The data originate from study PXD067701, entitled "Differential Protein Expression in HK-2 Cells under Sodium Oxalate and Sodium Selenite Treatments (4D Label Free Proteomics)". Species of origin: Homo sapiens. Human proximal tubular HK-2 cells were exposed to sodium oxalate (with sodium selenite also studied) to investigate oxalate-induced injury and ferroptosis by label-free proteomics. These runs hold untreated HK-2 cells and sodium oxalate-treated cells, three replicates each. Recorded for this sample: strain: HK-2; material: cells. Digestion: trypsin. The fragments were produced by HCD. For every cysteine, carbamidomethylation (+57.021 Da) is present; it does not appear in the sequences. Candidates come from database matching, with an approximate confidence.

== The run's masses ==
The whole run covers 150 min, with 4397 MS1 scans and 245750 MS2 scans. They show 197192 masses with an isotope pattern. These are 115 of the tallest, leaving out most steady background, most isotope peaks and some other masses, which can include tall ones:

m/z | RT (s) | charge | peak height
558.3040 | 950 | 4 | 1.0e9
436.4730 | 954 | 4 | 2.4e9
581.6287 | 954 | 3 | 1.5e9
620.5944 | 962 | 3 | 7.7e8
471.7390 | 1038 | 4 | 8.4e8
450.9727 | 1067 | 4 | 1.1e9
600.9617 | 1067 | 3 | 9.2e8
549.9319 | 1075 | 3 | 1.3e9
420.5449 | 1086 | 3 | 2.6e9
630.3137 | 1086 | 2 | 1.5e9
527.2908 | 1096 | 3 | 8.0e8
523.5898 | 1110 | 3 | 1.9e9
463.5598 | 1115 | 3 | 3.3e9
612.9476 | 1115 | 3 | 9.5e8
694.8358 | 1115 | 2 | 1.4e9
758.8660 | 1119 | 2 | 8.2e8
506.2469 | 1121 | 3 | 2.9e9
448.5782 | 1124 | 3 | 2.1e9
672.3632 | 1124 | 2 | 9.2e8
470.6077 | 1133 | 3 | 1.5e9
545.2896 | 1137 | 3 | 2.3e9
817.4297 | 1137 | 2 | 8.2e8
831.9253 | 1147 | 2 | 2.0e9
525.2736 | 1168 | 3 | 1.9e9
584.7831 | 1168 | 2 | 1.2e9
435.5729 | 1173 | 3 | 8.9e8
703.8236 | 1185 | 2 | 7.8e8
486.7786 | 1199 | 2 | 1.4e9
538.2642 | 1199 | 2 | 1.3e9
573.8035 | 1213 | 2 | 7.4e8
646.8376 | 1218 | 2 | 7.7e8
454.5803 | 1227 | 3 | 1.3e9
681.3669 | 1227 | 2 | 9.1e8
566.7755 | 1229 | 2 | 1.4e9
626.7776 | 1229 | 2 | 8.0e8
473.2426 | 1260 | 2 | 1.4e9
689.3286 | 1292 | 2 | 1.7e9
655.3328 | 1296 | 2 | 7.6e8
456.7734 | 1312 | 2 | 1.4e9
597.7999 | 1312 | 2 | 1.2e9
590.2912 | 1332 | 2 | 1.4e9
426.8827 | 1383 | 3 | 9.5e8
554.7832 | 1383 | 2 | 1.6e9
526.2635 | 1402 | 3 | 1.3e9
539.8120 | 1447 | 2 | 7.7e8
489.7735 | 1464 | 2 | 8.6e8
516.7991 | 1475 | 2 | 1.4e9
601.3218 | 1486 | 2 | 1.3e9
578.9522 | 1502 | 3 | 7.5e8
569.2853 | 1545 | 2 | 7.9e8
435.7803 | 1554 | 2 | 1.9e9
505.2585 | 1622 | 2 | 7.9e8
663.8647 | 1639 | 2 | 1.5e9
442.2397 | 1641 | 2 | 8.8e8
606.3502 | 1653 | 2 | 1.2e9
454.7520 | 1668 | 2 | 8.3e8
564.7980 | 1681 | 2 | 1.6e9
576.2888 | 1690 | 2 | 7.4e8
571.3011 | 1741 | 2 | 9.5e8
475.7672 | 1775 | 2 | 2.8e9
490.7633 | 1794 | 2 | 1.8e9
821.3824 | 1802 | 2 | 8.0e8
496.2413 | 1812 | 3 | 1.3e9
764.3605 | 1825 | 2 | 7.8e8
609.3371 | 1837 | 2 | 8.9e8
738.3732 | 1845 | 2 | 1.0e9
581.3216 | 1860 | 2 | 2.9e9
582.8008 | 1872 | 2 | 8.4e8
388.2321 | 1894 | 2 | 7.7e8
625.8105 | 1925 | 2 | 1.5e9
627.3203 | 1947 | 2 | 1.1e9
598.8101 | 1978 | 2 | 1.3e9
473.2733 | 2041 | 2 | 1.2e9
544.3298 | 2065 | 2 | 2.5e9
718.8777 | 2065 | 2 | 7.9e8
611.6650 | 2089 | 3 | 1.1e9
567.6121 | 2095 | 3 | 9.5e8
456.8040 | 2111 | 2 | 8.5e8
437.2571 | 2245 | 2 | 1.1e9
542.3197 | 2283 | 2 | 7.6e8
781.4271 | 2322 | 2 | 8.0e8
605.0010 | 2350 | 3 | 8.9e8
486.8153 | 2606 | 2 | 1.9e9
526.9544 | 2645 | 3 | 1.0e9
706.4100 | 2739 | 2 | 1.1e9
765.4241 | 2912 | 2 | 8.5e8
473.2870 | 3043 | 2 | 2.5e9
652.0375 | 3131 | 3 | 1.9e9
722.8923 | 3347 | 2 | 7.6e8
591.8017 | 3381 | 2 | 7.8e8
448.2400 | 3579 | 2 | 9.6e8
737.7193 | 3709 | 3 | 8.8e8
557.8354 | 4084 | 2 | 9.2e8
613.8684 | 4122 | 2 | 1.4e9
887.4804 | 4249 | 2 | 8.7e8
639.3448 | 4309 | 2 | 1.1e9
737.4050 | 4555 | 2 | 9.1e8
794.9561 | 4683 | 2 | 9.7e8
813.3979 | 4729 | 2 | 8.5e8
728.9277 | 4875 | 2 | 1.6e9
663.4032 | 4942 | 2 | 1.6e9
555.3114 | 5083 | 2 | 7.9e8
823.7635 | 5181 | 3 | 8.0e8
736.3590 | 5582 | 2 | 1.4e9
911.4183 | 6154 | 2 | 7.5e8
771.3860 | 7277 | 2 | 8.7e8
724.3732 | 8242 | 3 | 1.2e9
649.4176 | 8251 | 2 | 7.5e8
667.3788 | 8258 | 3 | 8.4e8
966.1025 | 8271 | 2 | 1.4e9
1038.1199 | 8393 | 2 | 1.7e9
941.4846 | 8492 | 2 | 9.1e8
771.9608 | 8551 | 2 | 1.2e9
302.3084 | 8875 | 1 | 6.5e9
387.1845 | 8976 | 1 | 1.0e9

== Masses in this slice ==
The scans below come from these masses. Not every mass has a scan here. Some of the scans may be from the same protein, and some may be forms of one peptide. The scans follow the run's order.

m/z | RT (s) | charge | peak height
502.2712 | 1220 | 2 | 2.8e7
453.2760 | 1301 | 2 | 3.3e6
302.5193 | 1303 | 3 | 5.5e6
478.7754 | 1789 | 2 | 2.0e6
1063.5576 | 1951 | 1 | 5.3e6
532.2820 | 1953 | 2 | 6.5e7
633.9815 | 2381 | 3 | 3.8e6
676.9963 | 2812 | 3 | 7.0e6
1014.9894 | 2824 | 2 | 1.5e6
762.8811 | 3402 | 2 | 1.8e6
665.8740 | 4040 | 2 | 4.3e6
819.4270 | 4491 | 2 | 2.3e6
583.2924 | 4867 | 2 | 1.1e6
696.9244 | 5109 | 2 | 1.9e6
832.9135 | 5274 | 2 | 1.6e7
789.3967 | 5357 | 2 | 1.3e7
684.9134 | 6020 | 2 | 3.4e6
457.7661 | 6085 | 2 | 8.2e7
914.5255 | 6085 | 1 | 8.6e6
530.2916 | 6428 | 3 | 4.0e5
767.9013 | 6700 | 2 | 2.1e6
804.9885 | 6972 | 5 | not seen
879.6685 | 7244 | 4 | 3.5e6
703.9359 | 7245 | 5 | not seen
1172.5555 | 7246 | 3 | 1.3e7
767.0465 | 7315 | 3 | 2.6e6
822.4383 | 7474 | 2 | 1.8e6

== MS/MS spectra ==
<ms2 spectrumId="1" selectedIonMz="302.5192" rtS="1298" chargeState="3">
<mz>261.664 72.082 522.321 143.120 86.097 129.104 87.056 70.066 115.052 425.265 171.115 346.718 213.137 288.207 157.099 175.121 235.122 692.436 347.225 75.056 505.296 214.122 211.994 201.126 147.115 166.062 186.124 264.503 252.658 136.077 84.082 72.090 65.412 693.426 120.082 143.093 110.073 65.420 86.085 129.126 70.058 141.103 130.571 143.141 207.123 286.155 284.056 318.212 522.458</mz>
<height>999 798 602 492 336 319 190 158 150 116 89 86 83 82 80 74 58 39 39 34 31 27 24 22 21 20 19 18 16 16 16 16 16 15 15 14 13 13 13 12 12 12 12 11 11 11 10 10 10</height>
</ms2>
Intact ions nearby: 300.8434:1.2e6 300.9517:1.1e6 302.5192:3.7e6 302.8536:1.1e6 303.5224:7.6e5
Explained peaks:
70.066 immonium P
72.082 immonium V
86.097 immonium L/I
87.056 a2
110.073 immonium H
115.052 b2
129.104 internal GV-28
143.120 internal GI-28
157.099 internal GV
171.115 internal GI
175.121 y1
186.124 a3
213.137 y3^2
214.122 b3
235.122 internal PH
261.664 y4^2
264.503 y7^3
288.207 y2
346.718 y6^2
425.265 y3
505.296 y4-17
522.321 y4
692.436 y6
Possible sequences:
- GGVGIPHIR - very strong, 99%
Source protein: Casein kinase I isoform alpha (CSNK1A1, P48729)

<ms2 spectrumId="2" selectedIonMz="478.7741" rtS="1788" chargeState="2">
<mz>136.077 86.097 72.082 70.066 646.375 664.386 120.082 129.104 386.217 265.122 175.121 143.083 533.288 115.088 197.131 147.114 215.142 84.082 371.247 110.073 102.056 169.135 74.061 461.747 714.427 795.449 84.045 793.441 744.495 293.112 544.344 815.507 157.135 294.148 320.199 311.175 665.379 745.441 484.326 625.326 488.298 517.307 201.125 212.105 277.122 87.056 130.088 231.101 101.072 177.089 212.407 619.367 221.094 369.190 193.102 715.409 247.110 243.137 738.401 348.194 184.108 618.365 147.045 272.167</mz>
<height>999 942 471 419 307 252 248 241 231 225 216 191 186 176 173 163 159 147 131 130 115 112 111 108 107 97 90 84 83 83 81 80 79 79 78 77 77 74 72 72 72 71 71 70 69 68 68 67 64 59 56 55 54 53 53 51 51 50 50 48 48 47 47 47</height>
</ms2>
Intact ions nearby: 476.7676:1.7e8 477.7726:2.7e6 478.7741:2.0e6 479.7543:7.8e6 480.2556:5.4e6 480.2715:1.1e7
Explained peaks:
70.066 immonium P
72.082 immonium V
86.097 immonium L/I
87.056 a1
120.082 immonium F
175.121 y1
184.108 a2
212.105 b2
294.148 b3-17
311.175 b3
369.190 y3-17
386.217 y3
533.288 y4
646.375 y5
745.441 y6
Possible sequences:
- NPVLFPNR - very strong, 98%
Source protein: Transmembrane protein 70, mitochondrial (TMEM70, Q9BUB7)

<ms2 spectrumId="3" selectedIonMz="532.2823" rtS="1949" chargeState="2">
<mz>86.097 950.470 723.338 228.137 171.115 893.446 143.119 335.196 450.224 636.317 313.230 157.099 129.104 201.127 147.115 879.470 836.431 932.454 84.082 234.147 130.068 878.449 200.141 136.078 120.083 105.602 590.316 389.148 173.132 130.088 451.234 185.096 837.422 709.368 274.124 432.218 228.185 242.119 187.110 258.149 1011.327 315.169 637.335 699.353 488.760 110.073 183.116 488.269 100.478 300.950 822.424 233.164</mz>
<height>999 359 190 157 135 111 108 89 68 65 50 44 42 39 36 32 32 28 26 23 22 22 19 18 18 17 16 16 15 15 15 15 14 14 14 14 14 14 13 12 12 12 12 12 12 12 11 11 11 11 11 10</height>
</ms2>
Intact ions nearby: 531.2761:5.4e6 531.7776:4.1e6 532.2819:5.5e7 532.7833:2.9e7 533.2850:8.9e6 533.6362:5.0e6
Explained peaks:
84.082 immonium K-17
86.097 immonium L/I
129.104 y1-18
130.088 y1-17
143.119 a2
147.115 y1
171.115 b2
173.132 internal LS-28
183.116 internal LS-18
200.141 a3
201.127 internal LS
228.137 b3
234.147 y2
258.149 internal GLS
274.124 internal SW
315.169 internal GGLS
335.196 y3
389.148 internal SWD
432.218 y4-18
450.224 y4
723.338 y6
836.431 y7
893.446 y8
932.454 y9-18
950.470 y9
Possible sequences:
- IGGLSWDTSK - very strong, 99%
Source protein: Heterogeneous nuclear ribonucleoprotein D-like (HNRNPDL, O14979)

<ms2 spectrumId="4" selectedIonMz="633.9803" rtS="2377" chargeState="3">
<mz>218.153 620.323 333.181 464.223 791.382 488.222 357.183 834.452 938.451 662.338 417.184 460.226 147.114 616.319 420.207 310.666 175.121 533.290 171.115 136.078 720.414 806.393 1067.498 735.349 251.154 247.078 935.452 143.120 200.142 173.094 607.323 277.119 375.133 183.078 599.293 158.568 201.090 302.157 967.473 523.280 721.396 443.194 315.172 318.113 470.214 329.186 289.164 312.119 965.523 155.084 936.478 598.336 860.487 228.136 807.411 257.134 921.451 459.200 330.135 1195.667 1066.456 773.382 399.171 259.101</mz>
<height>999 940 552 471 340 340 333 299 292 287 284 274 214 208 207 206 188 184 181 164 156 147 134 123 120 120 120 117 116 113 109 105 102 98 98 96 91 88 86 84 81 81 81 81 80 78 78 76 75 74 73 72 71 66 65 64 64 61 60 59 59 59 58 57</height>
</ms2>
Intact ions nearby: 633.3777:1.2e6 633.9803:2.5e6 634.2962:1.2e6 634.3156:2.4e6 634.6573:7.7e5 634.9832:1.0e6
Explained peaks:
136.078 immonium Y
175.121 y1
251.154 b2
302.157 y5-17^2
310.666 y5^2
357.183 internal IEN
488.222 internal LNME
607.323 b5
620.323 y5
720.414 b6
735.349 y6
806.393 y7
834.452 b7
1066.456 y9
Possible sequences:
- LHIENLNMEADPGQYR - very strong, 99%
Source protein: Basigin (BSG, P35613)

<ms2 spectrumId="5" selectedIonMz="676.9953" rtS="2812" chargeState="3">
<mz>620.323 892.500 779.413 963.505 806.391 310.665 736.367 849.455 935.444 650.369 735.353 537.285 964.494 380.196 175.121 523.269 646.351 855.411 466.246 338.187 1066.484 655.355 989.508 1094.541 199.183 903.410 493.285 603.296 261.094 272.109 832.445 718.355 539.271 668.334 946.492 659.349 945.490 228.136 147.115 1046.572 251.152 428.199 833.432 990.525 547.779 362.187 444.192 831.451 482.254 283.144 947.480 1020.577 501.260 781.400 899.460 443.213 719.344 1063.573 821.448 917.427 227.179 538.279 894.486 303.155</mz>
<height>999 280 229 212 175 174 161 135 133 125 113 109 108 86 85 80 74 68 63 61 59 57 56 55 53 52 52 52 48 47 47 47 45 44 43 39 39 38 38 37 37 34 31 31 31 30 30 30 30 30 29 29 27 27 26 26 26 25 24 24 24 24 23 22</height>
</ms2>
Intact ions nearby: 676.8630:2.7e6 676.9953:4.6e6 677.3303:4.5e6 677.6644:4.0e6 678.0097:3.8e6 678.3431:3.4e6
Compared with scan 4, the neutral mass is about 129.04 Da heavier. Shared peaks include scan 4's y1, y5, y5^2, y6 and y7. Shifted by that mass: scan 4's b2 to 380.196 (b3 here), b5 to 736.367 (b6 here), b6 to 849.455 (b7 here), b7 to 963.505 (b8 here).
Explained peaks:
175.121 y1
228.136 internal NL
251.152 internal LH
261.094 internal ME
283.144 internal PGQ
310.665 y5^2
338.187 y2
362.187 b3-18
380.196 b3
466.246 y3
482.254 b8^2
493.285 b4
523.269 y4
539.271 b9-17^2
547.779 b9^2
603.296 y5-17
620.323 y5
718.355 b6-18
719.344 b6-17
735.353 y6
736.367 b6
806.391 y7
831.451 b7-18
849.455 b7
917.427 y8-18
935.444 y8
945.490 b8-18
946.492 b8-18 isotope
963.505 b8
1066.484 y9
1094.541 b9
Possible sequences:
- ELHIENLNMEADPGQYR - very strong, 99%
Source protein: Basigin (BSG, P35613)

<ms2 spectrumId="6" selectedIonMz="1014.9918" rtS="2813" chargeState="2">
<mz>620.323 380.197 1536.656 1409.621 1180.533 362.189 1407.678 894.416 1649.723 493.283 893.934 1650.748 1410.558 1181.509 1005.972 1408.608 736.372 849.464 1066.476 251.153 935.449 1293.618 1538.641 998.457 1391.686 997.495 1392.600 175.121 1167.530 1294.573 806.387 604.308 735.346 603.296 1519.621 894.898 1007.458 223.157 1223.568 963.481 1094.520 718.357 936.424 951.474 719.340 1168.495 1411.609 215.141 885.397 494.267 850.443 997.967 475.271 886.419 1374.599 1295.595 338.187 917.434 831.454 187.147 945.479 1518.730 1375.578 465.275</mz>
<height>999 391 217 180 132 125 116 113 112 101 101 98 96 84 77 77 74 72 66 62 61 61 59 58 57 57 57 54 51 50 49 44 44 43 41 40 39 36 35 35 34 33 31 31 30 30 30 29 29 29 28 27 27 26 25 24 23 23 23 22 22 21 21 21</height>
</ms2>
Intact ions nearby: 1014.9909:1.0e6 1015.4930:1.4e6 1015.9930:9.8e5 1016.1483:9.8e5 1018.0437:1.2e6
The same neutral mass as scan 5, in a different charge state and at about the same time. Recurring here: that scan's b6, b7, y1, y2, y5, y6, y7 and y9.
Explained peaks:
175.121 y1
215.141 a2
223.157 internal LH-28
251.153 internal LH
338.187 y2
362.189 b3-18
380.197 b3
475.271 b4-18
493.283 b4
603.296 y5-17
604.308 b5-18
620.323 y5
718.357 b6-18
719.340 b6-17
735.346 y6
736.372 b6
806.387 y7
831.454 b7-18
849.464 b7
885.397 y15-17^2
893.934 y15^2
917.434 y8-18
945.479 b8-18
1005.972 prec-18^2
1066.476 y9
1180.533 y10
1223.568 b10
1293.618 y11
1392.600 b12-17
Possible sequences:
- ELHIENLNMEADPGQYR - very strong, 99%
Source protein: Basigin (BSG, P35613)

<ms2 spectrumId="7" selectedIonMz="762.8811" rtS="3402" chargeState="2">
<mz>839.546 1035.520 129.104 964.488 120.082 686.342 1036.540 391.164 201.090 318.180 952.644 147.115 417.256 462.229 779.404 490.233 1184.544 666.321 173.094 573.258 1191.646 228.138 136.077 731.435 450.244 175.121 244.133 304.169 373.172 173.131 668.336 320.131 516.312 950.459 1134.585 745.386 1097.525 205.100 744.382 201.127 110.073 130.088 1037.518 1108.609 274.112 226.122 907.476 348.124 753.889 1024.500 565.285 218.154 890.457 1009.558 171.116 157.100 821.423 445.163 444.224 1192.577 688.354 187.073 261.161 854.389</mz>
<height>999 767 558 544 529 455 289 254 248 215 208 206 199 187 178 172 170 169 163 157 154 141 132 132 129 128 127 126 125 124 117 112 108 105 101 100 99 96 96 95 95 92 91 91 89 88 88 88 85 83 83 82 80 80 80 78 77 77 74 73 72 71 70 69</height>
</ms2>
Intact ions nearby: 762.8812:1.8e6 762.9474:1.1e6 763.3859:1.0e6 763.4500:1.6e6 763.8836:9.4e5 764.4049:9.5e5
Explained peaks:
120.082 immonium F
129.104 y1-18
130.088 y1-17
147.115 y1
187.073 b2
201.127 y2-17
218.154 y2
228.138 internal GVA
304.169 internal FGV
348.124 internal DTM
391.164 b4
450.244 y4
490.233 b5
666.321 y6
779.404 y7
907.476 y8
964.488 y9
1035.520 y10
1134.585 y11
Possible sequences:
- ADFGVAGQLTDTMAK - very strong, 99%
Source protein: Serine/threonine-protein kinase 3 (STK3, Q13188) (or a close relative)

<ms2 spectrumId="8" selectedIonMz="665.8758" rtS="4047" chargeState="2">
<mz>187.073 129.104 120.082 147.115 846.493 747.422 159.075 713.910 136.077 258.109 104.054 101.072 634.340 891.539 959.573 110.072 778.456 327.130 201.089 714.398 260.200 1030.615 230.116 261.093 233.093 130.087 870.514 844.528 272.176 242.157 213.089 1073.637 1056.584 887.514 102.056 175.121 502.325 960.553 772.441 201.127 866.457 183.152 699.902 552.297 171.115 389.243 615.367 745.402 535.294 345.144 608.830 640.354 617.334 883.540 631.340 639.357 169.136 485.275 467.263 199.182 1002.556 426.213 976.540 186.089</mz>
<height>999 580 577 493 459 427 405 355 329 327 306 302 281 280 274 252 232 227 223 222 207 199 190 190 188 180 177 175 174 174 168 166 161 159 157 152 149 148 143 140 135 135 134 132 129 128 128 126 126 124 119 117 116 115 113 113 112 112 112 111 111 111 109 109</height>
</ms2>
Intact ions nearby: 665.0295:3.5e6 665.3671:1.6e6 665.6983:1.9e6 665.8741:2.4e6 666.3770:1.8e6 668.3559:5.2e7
Explained peaks:
102.056 immonium E
129.104 y1-18
130.087 y1-17
147.115 y1
159.075 a2
187.073 b2
230.116 a3
258.109 b3
260.200 y2
327.130 b4-18
345.144 b4
389.243 y3
485.275 internal VDK[Carbamyl]V
502.325 y4
870.514 y7-17
1073.637 y9
Possible sequences:
- DAASVDK[Carbamyl]VLELK - strong, 90%
Source protein: Heterogeneous nuclear ribonucleoprotein D-like (HNRNPDL, O14979)

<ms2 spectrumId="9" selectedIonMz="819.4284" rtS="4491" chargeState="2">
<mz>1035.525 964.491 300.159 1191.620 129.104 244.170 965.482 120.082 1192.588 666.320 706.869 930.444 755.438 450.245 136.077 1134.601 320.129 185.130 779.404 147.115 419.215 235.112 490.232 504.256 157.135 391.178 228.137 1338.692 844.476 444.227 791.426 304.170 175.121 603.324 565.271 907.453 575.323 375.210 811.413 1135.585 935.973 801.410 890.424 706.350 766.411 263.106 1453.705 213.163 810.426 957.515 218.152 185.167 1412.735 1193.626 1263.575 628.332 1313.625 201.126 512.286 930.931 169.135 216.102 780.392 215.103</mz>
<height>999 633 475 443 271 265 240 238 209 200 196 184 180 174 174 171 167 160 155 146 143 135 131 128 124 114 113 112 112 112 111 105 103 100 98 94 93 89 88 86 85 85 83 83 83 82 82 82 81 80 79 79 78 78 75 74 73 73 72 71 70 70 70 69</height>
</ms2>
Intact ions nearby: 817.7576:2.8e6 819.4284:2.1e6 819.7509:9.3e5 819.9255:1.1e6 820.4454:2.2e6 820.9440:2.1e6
Relative to scan 7, the neutral mass is about 113.09 Da heavier. Shared peaks include scan 7's y1, y2, y4, y6, y7, y9, y10 and y11. Moved by the same mass: scan 7's b2 to 300.159 (b3 here), b4 to 504.256 (b5 here), b5 to 603.324 (b6 here).
Explained peaks:
120.082 immonium F
129.104 y1-18
147.115 y1
157.135 a2
185.130 b2
201.126 y2-17
218.152 y2
228.137 internal GVA
235.112 internal DF-28
263.106 internal DF
300.159 b3
304.170 internal FGV
320.129 internal DFG
375.210 internal FGVA
450.245 y4
504.256 b5
565.271 y5
575.323 a6
603.324 b6
666.320 y6
779.404 y7
810.426 prec-18^2
907.453 y8
964.491 y9
1035.525 y10
1134.601 y11
1191.620 y12
1338.692 y13
1453.705 y14
Possible sequences:
- LADFGVAGQLTDTMAK - very strong, 99%
Source protein: Serine/threonine-protein kinase 3 (STK3, Q13188) (or a close relative)

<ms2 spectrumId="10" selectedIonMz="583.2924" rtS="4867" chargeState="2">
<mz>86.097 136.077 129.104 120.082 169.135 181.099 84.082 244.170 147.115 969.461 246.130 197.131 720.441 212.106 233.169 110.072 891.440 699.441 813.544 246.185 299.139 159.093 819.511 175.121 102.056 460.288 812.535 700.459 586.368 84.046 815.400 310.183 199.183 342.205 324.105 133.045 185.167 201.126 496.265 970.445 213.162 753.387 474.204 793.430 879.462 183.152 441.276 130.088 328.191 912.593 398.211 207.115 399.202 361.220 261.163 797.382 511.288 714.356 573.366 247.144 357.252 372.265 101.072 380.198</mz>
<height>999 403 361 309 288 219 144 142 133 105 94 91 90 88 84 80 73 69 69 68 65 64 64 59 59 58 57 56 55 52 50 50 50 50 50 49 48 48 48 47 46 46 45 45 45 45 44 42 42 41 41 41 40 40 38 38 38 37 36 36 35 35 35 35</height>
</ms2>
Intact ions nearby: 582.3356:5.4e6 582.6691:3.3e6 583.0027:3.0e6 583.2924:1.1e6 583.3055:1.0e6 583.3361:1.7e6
Explained peaks: nothing assigned
Possible sequences: none found

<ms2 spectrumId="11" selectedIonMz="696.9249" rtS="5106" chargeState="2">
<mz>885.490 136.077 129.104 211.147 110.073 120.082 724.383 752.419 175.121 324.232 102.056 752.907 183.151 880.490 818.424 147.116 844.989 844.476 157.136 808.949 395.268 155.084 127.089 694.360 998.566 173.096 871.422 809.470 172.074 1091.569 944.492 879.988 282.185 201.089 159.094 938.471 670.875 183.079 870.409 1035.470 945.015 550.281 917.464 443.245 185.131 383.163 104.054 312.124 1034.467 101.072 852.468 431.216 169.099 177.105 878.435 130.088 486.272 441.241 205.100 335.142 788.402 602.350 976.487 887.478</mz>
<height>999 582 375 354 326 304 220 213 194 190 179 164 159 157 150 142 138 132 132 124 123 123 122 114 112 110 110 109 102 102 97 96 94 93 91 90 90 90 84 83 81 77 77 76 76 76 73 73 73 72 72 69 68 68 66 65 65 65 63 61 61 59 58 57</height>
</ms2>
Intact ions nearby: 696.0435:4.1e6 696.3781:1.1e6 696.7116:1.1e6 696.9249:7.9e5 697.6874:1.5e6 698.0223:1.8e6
Explained peaks:
157.136 a2
175.121 y1
185.131 b2
282.185 b3
324.232 internal PLL
395.268 b4
443.245 y9^2
885.490 y9
998.566 y10
Possible sequences:
- LAPLLPSLAPSSAR - weak, 60%
Source protein: Heterogeneous nuclear ribonucleoprotein D-like (HNRNPDL, O14979), if the peptide is right

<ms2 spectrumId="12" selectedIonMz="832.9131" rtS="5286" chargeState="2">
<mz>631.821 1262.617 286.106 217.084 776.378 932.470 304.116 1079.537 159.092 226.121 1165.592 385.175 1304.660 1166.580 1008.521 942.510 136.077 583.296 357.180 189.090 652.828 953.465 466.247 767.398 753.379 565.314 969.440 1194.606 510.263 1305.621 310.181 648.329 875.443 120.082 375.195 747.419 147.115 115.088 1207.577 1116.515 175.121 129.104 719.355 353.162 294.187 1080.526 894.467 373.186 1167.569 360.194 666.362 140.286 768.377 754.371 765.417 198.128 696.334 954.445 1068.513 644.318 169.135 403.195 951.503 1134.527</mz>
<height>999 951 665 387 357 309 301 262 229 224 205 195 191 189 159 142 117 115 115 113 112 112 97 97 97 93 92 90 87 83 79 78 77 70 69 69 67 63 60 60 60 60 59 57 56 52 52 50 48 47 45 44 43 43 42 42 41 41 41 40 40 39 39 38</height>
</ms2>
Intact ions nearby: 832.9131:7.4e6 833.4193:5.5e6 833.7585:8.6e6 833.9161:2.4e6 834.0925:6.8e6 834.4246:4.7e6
Explained peaks:
129.104 y1-18
136.077 immonium Y
147.115 y1
159.092 immonium W
189.090 a2
217.084 b2
286.106 b3-18
304.116 b3
310.181 y2
385.175 b4-18
510.263 internal PPVTD
583.296 y9^2
631.821 y10^2
753.379 y5
969.440 y7
1068.513 y8
1080.526 b10-18
1165.592 y9
1262.617 y10
Possible sequences:
- SESVPPVTDWAWYK - very strong, 99%
Source protein: Basigin (BSG, P35613)
Another precursor seems to contribute: TNHLVTVEGGWPQFGVGAEICAR, charge 3, m/z 833.43; its peaks: y1 175.121, b3 353.162, b4 466.247, b5 565.314, b6 666.362, y6 719.355, y7 776.378, y8 875.443, y9 932.470, b9 951.503, b10 1008.521, y10 1079.537, b11 1194.606, y12 1304.660

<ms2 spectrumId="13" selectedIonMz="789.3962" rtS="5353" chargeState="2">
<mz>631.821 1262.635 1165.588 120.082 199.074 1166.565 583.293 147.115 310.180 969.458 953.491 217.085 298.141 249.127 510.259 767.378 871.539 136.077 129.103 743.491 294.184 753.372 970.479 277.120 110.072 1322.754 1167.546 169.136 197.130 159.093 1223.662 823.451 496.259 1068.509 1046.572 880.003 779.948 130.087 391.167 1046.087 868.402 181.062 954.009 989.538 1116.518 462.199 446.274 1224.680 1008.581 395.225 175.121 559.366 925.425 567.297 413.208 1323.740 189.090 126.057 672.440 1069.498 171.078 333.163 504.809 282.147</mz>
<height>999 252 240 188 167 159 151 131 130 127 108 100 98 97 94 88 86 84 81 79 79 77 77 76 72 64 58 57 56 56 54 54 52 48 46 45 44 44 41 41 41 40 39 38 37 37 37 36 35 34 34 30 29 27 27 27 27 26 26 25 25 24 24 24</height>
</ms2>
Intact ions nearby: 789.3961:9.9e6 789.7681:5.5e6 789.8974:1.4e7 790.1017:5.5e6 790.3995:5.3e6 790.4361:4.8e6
Relative to scan 12, this peptide measures about 87.03 Da lighter. The peaks in common include scan 12's y2, y5, y7, y8, y9, y9^2, y10 and y10^2. Moved by the same mass: scan 12's b3 to 217.085 (b2 here).
Explained peaks:
129.103 y1-18
130.087 y1-17
136.077 immonium Y
147.115 y1
159.093 immonium W
169.136 internal VP-28
189.090 a2
197.130 internal VP
199.074 b2-18
217.085 b2
294.184 internal VPP
298.141 b3-18
310.180 y2
413.208 b4
496.259 y3
510.259 b5
567.297 y4
583.293 y9^2
631.821 y10^2
753.372 y5
868.402 y6
969.458 y7
1068.509 y8
1165.588 y9
1262.635 y10
Possible sequences:
- ESVPPVTDWAWYK - very strong, 99%
Source protein: Basigin (BSG, P35613)

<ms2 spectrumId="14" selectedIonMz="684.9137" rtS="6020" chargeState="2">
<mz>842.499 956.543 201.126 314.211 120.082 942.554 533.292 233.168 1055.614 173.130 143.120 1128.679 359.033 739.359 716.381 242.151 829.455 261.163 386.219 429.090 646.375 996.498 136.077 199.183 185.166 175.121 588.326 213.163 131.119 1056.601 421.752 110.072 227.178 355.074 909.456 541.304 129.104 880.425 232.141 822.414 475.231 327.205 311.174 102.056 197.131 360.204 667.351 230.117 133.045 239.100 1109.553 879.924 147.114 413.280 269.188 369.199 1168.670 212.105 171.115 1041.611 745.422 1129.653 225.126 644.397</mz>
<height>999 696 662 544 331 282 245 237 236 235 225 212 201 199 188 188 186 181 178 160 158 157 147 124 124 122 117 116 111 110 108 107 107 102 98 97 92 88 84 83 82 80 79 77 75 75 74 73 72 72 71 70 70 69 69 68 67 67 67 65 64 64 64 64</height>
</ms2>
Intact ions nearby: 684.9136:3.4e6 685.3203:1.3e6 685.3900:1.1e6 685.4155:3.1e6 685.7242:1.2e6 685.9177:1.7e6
Against scan 2, this peptide measures about 412.28 Da heavier. The peaks in common include that scan's y1, y3, y4 and y5.
Explained peaks:
120.082 immonium F
173.130 a2
175.121 y1
185.166 internal LV-28
197.131 internal PV
201.126 b2
212.105 internal NP
213.163 internal LV
233.168 internal LF-28
261.163 internal LF
311.174 internal VNP
314.211 b3
327.205 internal LVN
386.219 y3
413.280 b4
421.752 y7^2
533.292 y4
646.375 y5
842.499 y7
956.543 y8
1055.614 y9
Possible sequences:
- SLLVNPVLFPNR - very strong, 99%
Source protein: Transmembrane protein 70, mitochondrial (TMEM70, Q9BUB7)
Another precursor seems to contribute: ILTATVDNANVLLQIDNAR, charge 3, m/z 685.39; its peaks: b2 227.178, y3 360.204, y4 475.231, y6 716.381, y8 942.554, y9 1041.611

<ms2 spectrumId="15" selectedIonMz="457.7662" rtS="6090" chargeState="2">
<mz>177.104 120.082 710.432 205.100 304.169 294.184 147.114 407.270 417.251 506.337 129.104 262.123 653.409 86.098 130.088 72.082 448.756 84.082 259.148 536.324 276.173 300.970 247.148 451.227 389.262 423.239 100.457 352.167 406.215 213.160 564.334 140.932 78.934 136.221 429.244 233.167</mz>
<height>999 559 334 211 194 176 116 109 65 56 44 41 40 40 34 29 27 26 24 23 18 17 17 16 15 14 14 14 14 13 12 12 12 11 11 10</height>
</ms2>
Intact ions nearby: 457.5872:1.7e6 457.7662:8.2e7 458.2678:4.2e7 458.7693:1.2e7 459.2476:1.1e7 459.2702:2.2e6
Explained peaks:
72.082 immonium V
84.082 immonium K-17
86.098 immonium L/I
120.082 immonium F
129.104 y1-18
130.088 y1-17
147.114 y1
177.104 a2
205.100 b2
213.160 internal VL
247.148 internal FV
262.123 b3
276.173 y2-18
294.184 y2
304.169 internal GFV
352.167 internal FGF
389.262 y3-18
407.270 y3
417.251 internal GFVL
448.756 prec-18^2
506.337 y4
653.409 y5
710.432 y6
Possible sequences:
- GFGFVLFK - very strong, 99%
Source protein: Heterogeneous nuclear ribonucleoprotein D-like (HNRNPDL, O14979) (or a close relative)

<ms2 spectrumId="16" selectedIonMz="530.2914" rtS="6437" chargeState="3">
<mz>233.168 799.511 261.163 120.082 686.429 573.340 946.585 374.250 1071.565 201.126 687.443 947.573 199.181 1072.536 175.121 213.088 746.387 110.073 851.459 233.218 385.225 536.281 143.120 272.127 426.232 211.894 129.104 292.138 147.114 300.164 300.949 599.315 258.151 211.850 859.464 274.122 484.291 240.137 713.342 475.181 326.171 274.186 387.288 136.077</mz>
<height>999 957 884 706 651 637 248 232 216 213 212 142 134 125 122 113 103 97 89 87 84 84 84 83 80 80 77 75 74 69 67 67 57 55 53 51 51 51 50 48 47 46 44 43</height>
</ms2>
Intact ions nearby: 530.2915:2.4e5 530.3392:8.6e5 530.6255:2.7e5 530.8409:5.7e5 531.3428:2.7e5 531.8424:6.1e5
Explained peaks:
110.073 immonium H
120.082 immonium F
129.104 y1-18
147.114 y1
201.126 internal SI
213.088 internal PD
233.168 a2
261.163 b2
300.164 y5^2
326.171 internal IPD
385.225 y3
484.291 y4
536.281 y9^2
599.315 y5
746.387 y6
859.464 y7
1071.565 y9
Possible sequences:
- IFGSIPDIFDVHTK - very strong, 99%
Source protein: Protein ECT2 (ECT2, Q9H8V3)

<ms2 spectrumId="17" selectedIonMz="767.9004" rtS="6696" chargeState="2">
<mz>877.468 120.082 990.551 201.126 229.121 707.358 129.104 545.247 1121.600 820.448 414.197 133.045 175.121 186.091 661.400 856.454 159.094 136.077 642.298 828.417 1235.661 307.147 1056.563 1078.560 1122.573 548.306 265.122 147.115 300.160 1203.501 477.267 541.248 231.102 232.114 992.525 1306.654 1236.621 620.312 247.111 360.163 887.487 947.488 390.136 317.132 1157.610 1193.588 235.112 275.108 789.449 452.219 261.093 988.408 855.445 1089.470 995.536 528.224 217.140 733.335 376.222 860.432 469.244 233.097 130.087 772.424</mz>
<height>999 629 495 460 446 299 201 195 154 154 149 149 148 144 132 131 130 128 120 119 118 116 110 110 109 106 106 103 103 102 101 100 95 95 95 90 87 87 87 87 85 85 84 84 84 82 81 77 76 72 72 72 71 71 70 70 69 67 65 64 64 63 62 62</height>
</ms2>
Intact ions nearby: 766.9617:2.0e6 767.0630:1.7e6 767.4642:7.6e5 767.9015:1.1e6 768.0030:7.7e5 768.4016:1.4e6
Explained peaks:
175.121 y1
186.091 internal AN
201.126 a2
229.121 b2
300.160 b3
317.132 internal ANM
414.197 b4
528.224 b5-17
545.247 b5
620.312 y5
707.358 y6
820.448 y7
828.417 b8
860.432 y8-17
877.468 y8
990.551 y9
1121.600 y10
1235.661 y11
1306.654 y12
Possible sequences:
- DIANMLGLSNTVMR - very strong, 99%
Source protein: Golgi SNAP receptor complex member 2 (GOSR2, O14653)

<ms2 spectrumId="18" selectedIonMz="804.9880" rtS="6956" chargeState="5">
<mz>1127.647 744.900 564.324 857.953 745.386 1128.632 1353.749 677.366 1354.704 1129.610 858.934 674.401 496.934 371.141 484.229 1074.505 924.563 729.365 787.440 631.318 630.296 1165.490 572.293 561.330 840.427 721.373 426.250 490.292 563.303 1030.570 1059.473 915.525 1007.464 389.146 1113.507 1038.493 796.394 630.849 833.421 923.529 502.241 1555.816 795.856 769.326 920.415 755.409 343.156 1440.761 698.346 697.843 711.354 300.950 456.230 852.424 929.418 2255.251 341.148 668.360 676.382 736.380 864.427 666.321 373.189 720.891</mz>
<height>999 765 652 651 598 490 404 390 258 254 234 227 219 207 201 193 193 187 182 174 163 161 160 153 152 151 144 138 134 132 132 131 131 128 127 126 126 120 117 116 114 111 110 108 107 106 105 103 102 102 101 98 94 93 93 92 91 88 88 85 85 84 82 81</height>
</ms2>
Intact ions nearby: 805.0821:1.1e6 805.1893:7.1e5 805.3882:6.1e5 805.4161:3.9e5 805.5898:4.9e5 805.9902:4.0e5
Explained peaks:
426.250 y4
496.934 y14^3
563.303 y5
572.293 y16^3
630.849 y12^2
676.382 y6
736.380 y14-17^2
744.900 y14^2
745.386 y20^3
769.326 b13^2
787.440 y7-17
857.953 y16^2
1165.490 b10
Possible sequences:
- TEFKVDSDDQWGEYSCVFLPEPMGTANIQLHGPPR - strong, 90%
Source protein: Basigin (BSG, P35613)

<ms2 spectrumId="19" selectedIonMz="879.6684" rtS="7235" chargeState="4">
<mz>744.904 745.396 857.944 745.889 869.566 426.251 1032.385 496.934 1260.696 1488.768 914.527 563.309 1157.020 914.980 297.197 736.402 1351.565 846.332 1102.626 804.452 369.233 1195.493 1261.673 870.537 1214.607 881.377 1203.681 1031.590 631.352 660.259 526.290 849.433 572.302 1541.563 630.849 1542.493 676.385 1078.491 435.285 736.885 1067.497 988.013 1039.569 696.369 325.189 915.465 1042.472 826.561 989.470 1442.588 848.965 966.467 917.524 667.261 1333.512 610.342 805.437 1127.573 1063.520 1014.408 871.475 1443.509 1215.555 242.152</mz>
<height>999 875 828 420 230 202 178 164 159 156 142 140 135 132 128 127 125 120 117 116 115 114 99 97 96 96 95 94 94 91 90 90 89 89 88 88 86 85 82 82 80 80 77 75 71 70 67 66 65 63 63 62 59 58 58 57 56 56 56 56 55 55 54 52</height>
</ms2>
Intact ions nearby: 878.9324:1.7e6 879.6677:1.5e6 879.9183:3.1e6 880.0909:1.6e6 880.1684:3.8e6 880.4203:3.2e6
Against scan 18, the neutral mass is about 505.26 Da lighter. The peaks in common include scan 18's y5, y6, y12^2, y14^2, y14^3, y16^2, y16^3 and y20^3.
Explained peaks:
242.152 internal IQ
369.233 y3
426.251 y4
496.934 y14^3
563.309 y5
572.302 y16^3
630.849 y12^2
631.352 y12^2 isotope
660.259 b6
676.385 y6
696.369 y13^2
744.904 y14^2
745.396 y20^3
804.452 y7
846.332 b7
849.433 y16-17^2
857.944 y16^2
917.524 y8
988.013 y18^2
1014.408 b9-18
1031.590 y9
1032.385 b9
1102.626 y10
1203.681 y11
1260.696 y12
1488.768 y14
1541.563 b13
Possible sequences:
- VDSDDQWGEYSCVFLPEPMGTANIQLHGPPR - very strong, 99%
Source protein: Basigin (BSG, P35613)

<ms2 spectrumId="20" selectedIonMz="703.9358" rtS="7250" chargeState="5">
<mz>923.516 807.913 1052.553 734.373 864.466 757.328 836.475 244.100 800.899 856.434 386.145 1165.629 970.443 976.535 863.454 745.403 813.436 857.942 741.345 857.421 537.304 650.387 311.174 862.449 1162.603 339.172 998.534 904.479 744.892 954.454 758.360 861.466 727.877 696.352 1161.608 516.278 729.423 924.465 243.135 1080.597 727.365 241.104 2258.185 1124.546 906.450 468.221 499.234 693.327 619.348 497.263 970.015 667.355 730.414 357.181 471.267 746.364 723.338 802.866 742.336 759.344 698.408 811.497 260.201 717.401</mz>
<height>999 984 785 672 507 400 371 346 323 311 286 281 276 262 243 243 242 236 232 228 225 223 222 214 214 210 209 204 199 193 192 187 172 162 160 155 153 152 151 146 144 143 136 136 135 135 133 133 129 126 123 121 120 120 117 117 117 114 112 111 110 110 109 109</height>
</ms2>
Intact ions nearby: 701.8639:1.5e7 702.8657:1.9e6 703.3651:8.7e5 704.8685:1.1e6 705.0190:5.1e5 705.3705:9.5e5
Explained peaks:
696.352 y13^2
744.892 y14^2
800.899 y15-17^2
857.942 y16^2
Possible sequences:
- VDSDDQWGEYSCVFLPEPMGTANIQLHGPPR - weak, 60%
Source protein: Basigin (BSG, P35613), if the peptide is right

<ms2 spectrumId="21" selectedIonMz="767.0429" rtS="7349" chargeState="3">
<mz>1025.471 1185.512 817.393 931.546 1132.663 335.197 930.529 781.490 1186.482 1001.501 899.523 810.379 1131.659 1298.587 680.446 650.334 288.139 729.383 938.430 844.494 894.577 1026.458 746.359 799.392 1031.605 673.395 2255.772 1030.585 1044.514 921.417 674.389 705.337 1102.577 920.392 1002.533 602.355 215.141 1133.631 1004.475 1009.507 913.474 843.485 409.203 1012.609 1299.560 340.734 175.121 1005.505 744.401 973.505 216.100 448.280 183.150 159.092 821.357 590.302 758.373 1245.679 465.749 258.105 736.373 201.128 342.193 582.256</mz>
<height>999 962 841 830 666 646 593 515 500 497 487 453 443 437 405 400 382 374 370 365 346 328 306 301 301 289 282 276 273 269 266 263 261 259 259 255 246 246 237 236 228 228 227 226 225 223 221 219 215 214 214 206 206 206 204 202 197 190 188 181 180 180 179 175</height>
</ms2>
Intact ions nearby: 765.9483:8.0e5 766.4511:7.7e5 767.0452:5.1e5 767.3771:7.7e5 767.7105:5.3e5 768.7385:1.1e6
Explained peaks:
159.092 y3-18^2
258.105 b2
335.197 y3
448.280 y4
582.256 b5-17
650.334 y6
746.359 b6
799.392 b7-18
810.379 y7
817.393 b7
921.417 y8-17
938.430 y8
1001.501 b9
1025.471 y9
1185.512 y10
1298.587 y11
Possible sequences:
- QEPMLFALAICSQCSDISTK - very strong, 99%
Source protein: RNA-binding protein RO60 (RO60, P10155)

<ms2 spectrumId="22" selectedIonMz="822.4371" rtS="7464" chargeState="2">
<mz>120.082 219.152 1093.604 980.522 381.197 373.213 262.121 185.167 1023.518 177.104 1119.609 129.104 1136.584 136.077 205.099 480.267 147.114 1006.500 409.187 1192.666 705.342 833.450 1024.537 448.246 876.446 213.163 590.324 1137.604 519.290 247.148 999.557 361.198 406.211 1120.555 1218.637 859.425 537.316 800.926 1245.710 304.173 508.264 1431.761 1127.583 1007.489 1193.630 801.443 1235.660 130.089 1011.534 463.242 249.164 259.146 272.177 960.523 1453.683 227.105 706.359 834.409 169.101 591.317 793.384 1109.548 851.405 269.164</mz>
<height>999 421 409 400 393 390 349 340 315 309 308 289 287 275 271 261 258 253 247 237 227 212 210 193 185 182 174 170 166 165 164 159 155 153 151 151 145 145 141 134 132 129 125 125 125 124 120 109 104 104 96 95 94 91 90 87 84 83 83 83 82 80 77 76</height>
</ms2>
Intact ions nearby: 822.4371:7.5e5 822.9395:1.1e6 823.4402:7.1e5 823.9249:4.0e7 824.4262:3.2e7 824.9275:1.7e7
Compared with scan 15, this peptide measures about 729.34 Da heavier. Shared peaks include that scan's b2, b3 and y1. Shifted by that mass: scan 15's y2 to 1023.518 (y9 here), y4 to 1235.660 (y11 here).
Explained peaks:
120.082 immonium F
129.104 y1-18
130.089 y1-17
147.114 y1
177.104 a2
205.099 b2
262.121 b3
381.197 a4
409.187 b4
448.246 y4
480.267 a5
508.264 b5
519.290 y5
590.324 y6
705.342 y7
859.425 y8-17
876.446 y8
1006.500 y9-17
1023.518 y9
1136.584 y10
1218.637 y11-17
1235.660 y11
Possible sequences:
- GFGFVLFK[Carbamyl]DAASVDK - strong, 90%
Source protein: Heterogeneous nuclear ribonucleoprotein D-like (HNRNPDL, O14979)

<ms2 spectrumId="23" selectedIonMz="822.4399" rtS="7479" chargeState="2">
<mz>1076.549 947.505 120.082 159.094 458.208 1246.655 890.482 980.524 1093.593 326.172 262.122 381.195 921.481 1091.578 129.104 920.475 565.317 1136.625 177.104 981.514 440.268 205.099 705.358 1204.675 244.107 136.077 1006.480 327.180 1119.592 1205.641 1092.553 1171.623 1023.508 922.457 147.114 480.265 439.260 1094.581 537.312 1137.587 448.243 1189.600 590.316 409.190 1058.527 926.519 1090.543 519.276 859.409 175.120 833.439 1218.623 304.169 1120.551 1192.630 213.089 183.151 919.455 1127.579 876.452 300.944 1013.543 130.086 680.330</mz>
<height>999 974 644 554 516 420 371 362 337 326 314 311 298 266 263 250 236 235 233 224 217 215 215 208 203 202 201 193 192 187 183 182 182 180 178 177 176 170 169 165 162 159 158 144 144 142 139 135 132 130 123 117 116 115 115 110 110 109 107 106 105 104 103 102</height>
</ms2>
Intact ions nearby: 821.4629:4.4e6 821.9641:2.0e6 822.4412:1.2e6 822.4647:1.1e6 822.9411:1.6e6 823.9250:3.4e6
The same precursor as scan 22 and at about the same time. Shared peaks include scan 22's b3, b4, y1, y4, y6, y7, y8 and y9.
Explained peaks:
120.082 immonium F
129.104 y1-18
130.086 y1-17
147.114 y1
177.104 a2
205.099 b2
244.107 b3-18
262.122 b3
304.169 internal GFV
381.195 a4
409.190 b4
448.243 y4
519.276 y5
590.316 y6
705.358 y7
859.409 y8-17
876.452 y8
1006.480 y9-17
1023.508 y9
1119.592 y10-17
1136.625 y10
1218.623 y11-17
Possible sequences:
- GFGFVLFK[Carbamyl]DAASVDK - moderate, 80%
Source protein: Heterogeneous nuclear ribonucleoprotein D-like (HNRNPDL, O14979), if the peptide is right

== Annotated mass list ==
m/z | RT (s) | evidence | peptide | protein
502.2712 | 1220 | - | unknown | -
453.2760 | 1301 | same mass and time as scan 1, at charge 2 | GGVGIPHIR | CSNK1A1
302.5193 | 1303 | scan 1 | GGVGIPHIR | CSNK1A1
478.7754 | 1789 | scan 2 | NPVLFPNR | TMEM70
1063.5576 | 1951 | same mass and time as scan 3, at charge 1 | IGGLSWDTSK | HNRNPDL
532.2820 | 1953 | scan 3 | IGGLSWDTSK | HNRNPDL
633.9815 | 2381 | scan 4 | LHIENLNMEADPGQYR | BSG
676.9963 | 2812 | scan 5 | ELHIENLNMEADPGQYR | BSG
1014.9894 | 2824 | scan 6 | ELHIENLNMEADPGQYR | BSG
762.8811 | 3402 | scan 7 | ADFGVAGQLTDTMAK | STK3 (or a close relative)
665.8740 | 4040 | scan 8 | DAASVDK[Carbamyl]VLELK | HNRNPDL
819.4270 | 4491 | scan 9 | LADFGVAGQLTDTMAK | STK3 (or a close relative)
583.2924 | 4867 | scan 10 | unknown | -
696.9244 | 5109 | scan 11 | LAPLLPSLAPSSAR (uncertain) | HNRNPDL, if the peptide is right
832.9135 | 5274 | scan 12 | SESVPPVTDWAWYK | BSG
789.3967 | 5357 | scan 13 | ESVPPVTDWAWYK | BSG
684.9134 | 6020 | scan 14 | SLLVNPVLFPNR | TMEM70
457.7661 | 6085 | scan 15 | GFGFVLFK | HNRNPDL (or a close relative)
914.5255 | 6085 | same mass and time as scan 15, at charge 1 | GFGFVLFK | HNRNPDL (or a close relative)
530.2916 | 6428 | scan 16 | IFGSIPDIFDVHTK | ECT2
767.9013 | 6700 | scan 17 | DIANMLGLSNTVMR | GOSR2
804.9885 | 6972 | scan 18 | TEFKVDSDDQWGEYSCVFLPEPMGTANIQLHGPPR | BSG
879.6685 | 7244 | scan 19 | VDSDDQWGEYSCVFLPEPMGTANIQLHGPPR | BSG
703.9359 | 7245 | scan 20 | VDSDDQWGEYSCVFLPEPMGTANIQLHGPPR (uncertain) | BSG, if the peptide is right
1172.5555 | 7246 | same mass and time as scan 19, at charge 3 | VDSDDQWGEYSCVFLPEPMGTANIQLHGPPR | BSG
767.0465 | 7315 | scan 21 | QEPMLFALAICSQCSDISTK | RO60
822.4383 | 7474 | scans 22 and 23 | GFGFVLFK[Carbamyl]DAASVDK | HNRNPDL

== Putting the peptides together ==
- Scans 2 and 14: 2 peptides of Transmembrane protein 70, mitochondrial (TMEM70, Q9BUB7). These scans cover residues 218-229 of its 260 residues.
- Scans 3, 8, 15 and 22: 4 peptides of Heterogeneous nuclear ribonucleoprotein D-like (HNRNPDL, O14979). These scans cover residues 152-161 and 190-209 of its 420 residues. 1 of the peptides could also come from a close relative. Scans 11 and 23 may belong here too.
- Scans 4, 5, 6, 12, 13, 18 and 19: 6 peptides of Basigin (BSG, P35613). These scans cover residues 188-222, 244-257 and 284-300 of its 385 residues. Scan 20 may belong here too.
- Scans 7 and 9: 2 peptides of Serine/threonine-protein kinase 3 (STK3, Q13188). These scans cover residues 162-177 of its 491 residues. Each could also come from a close relative.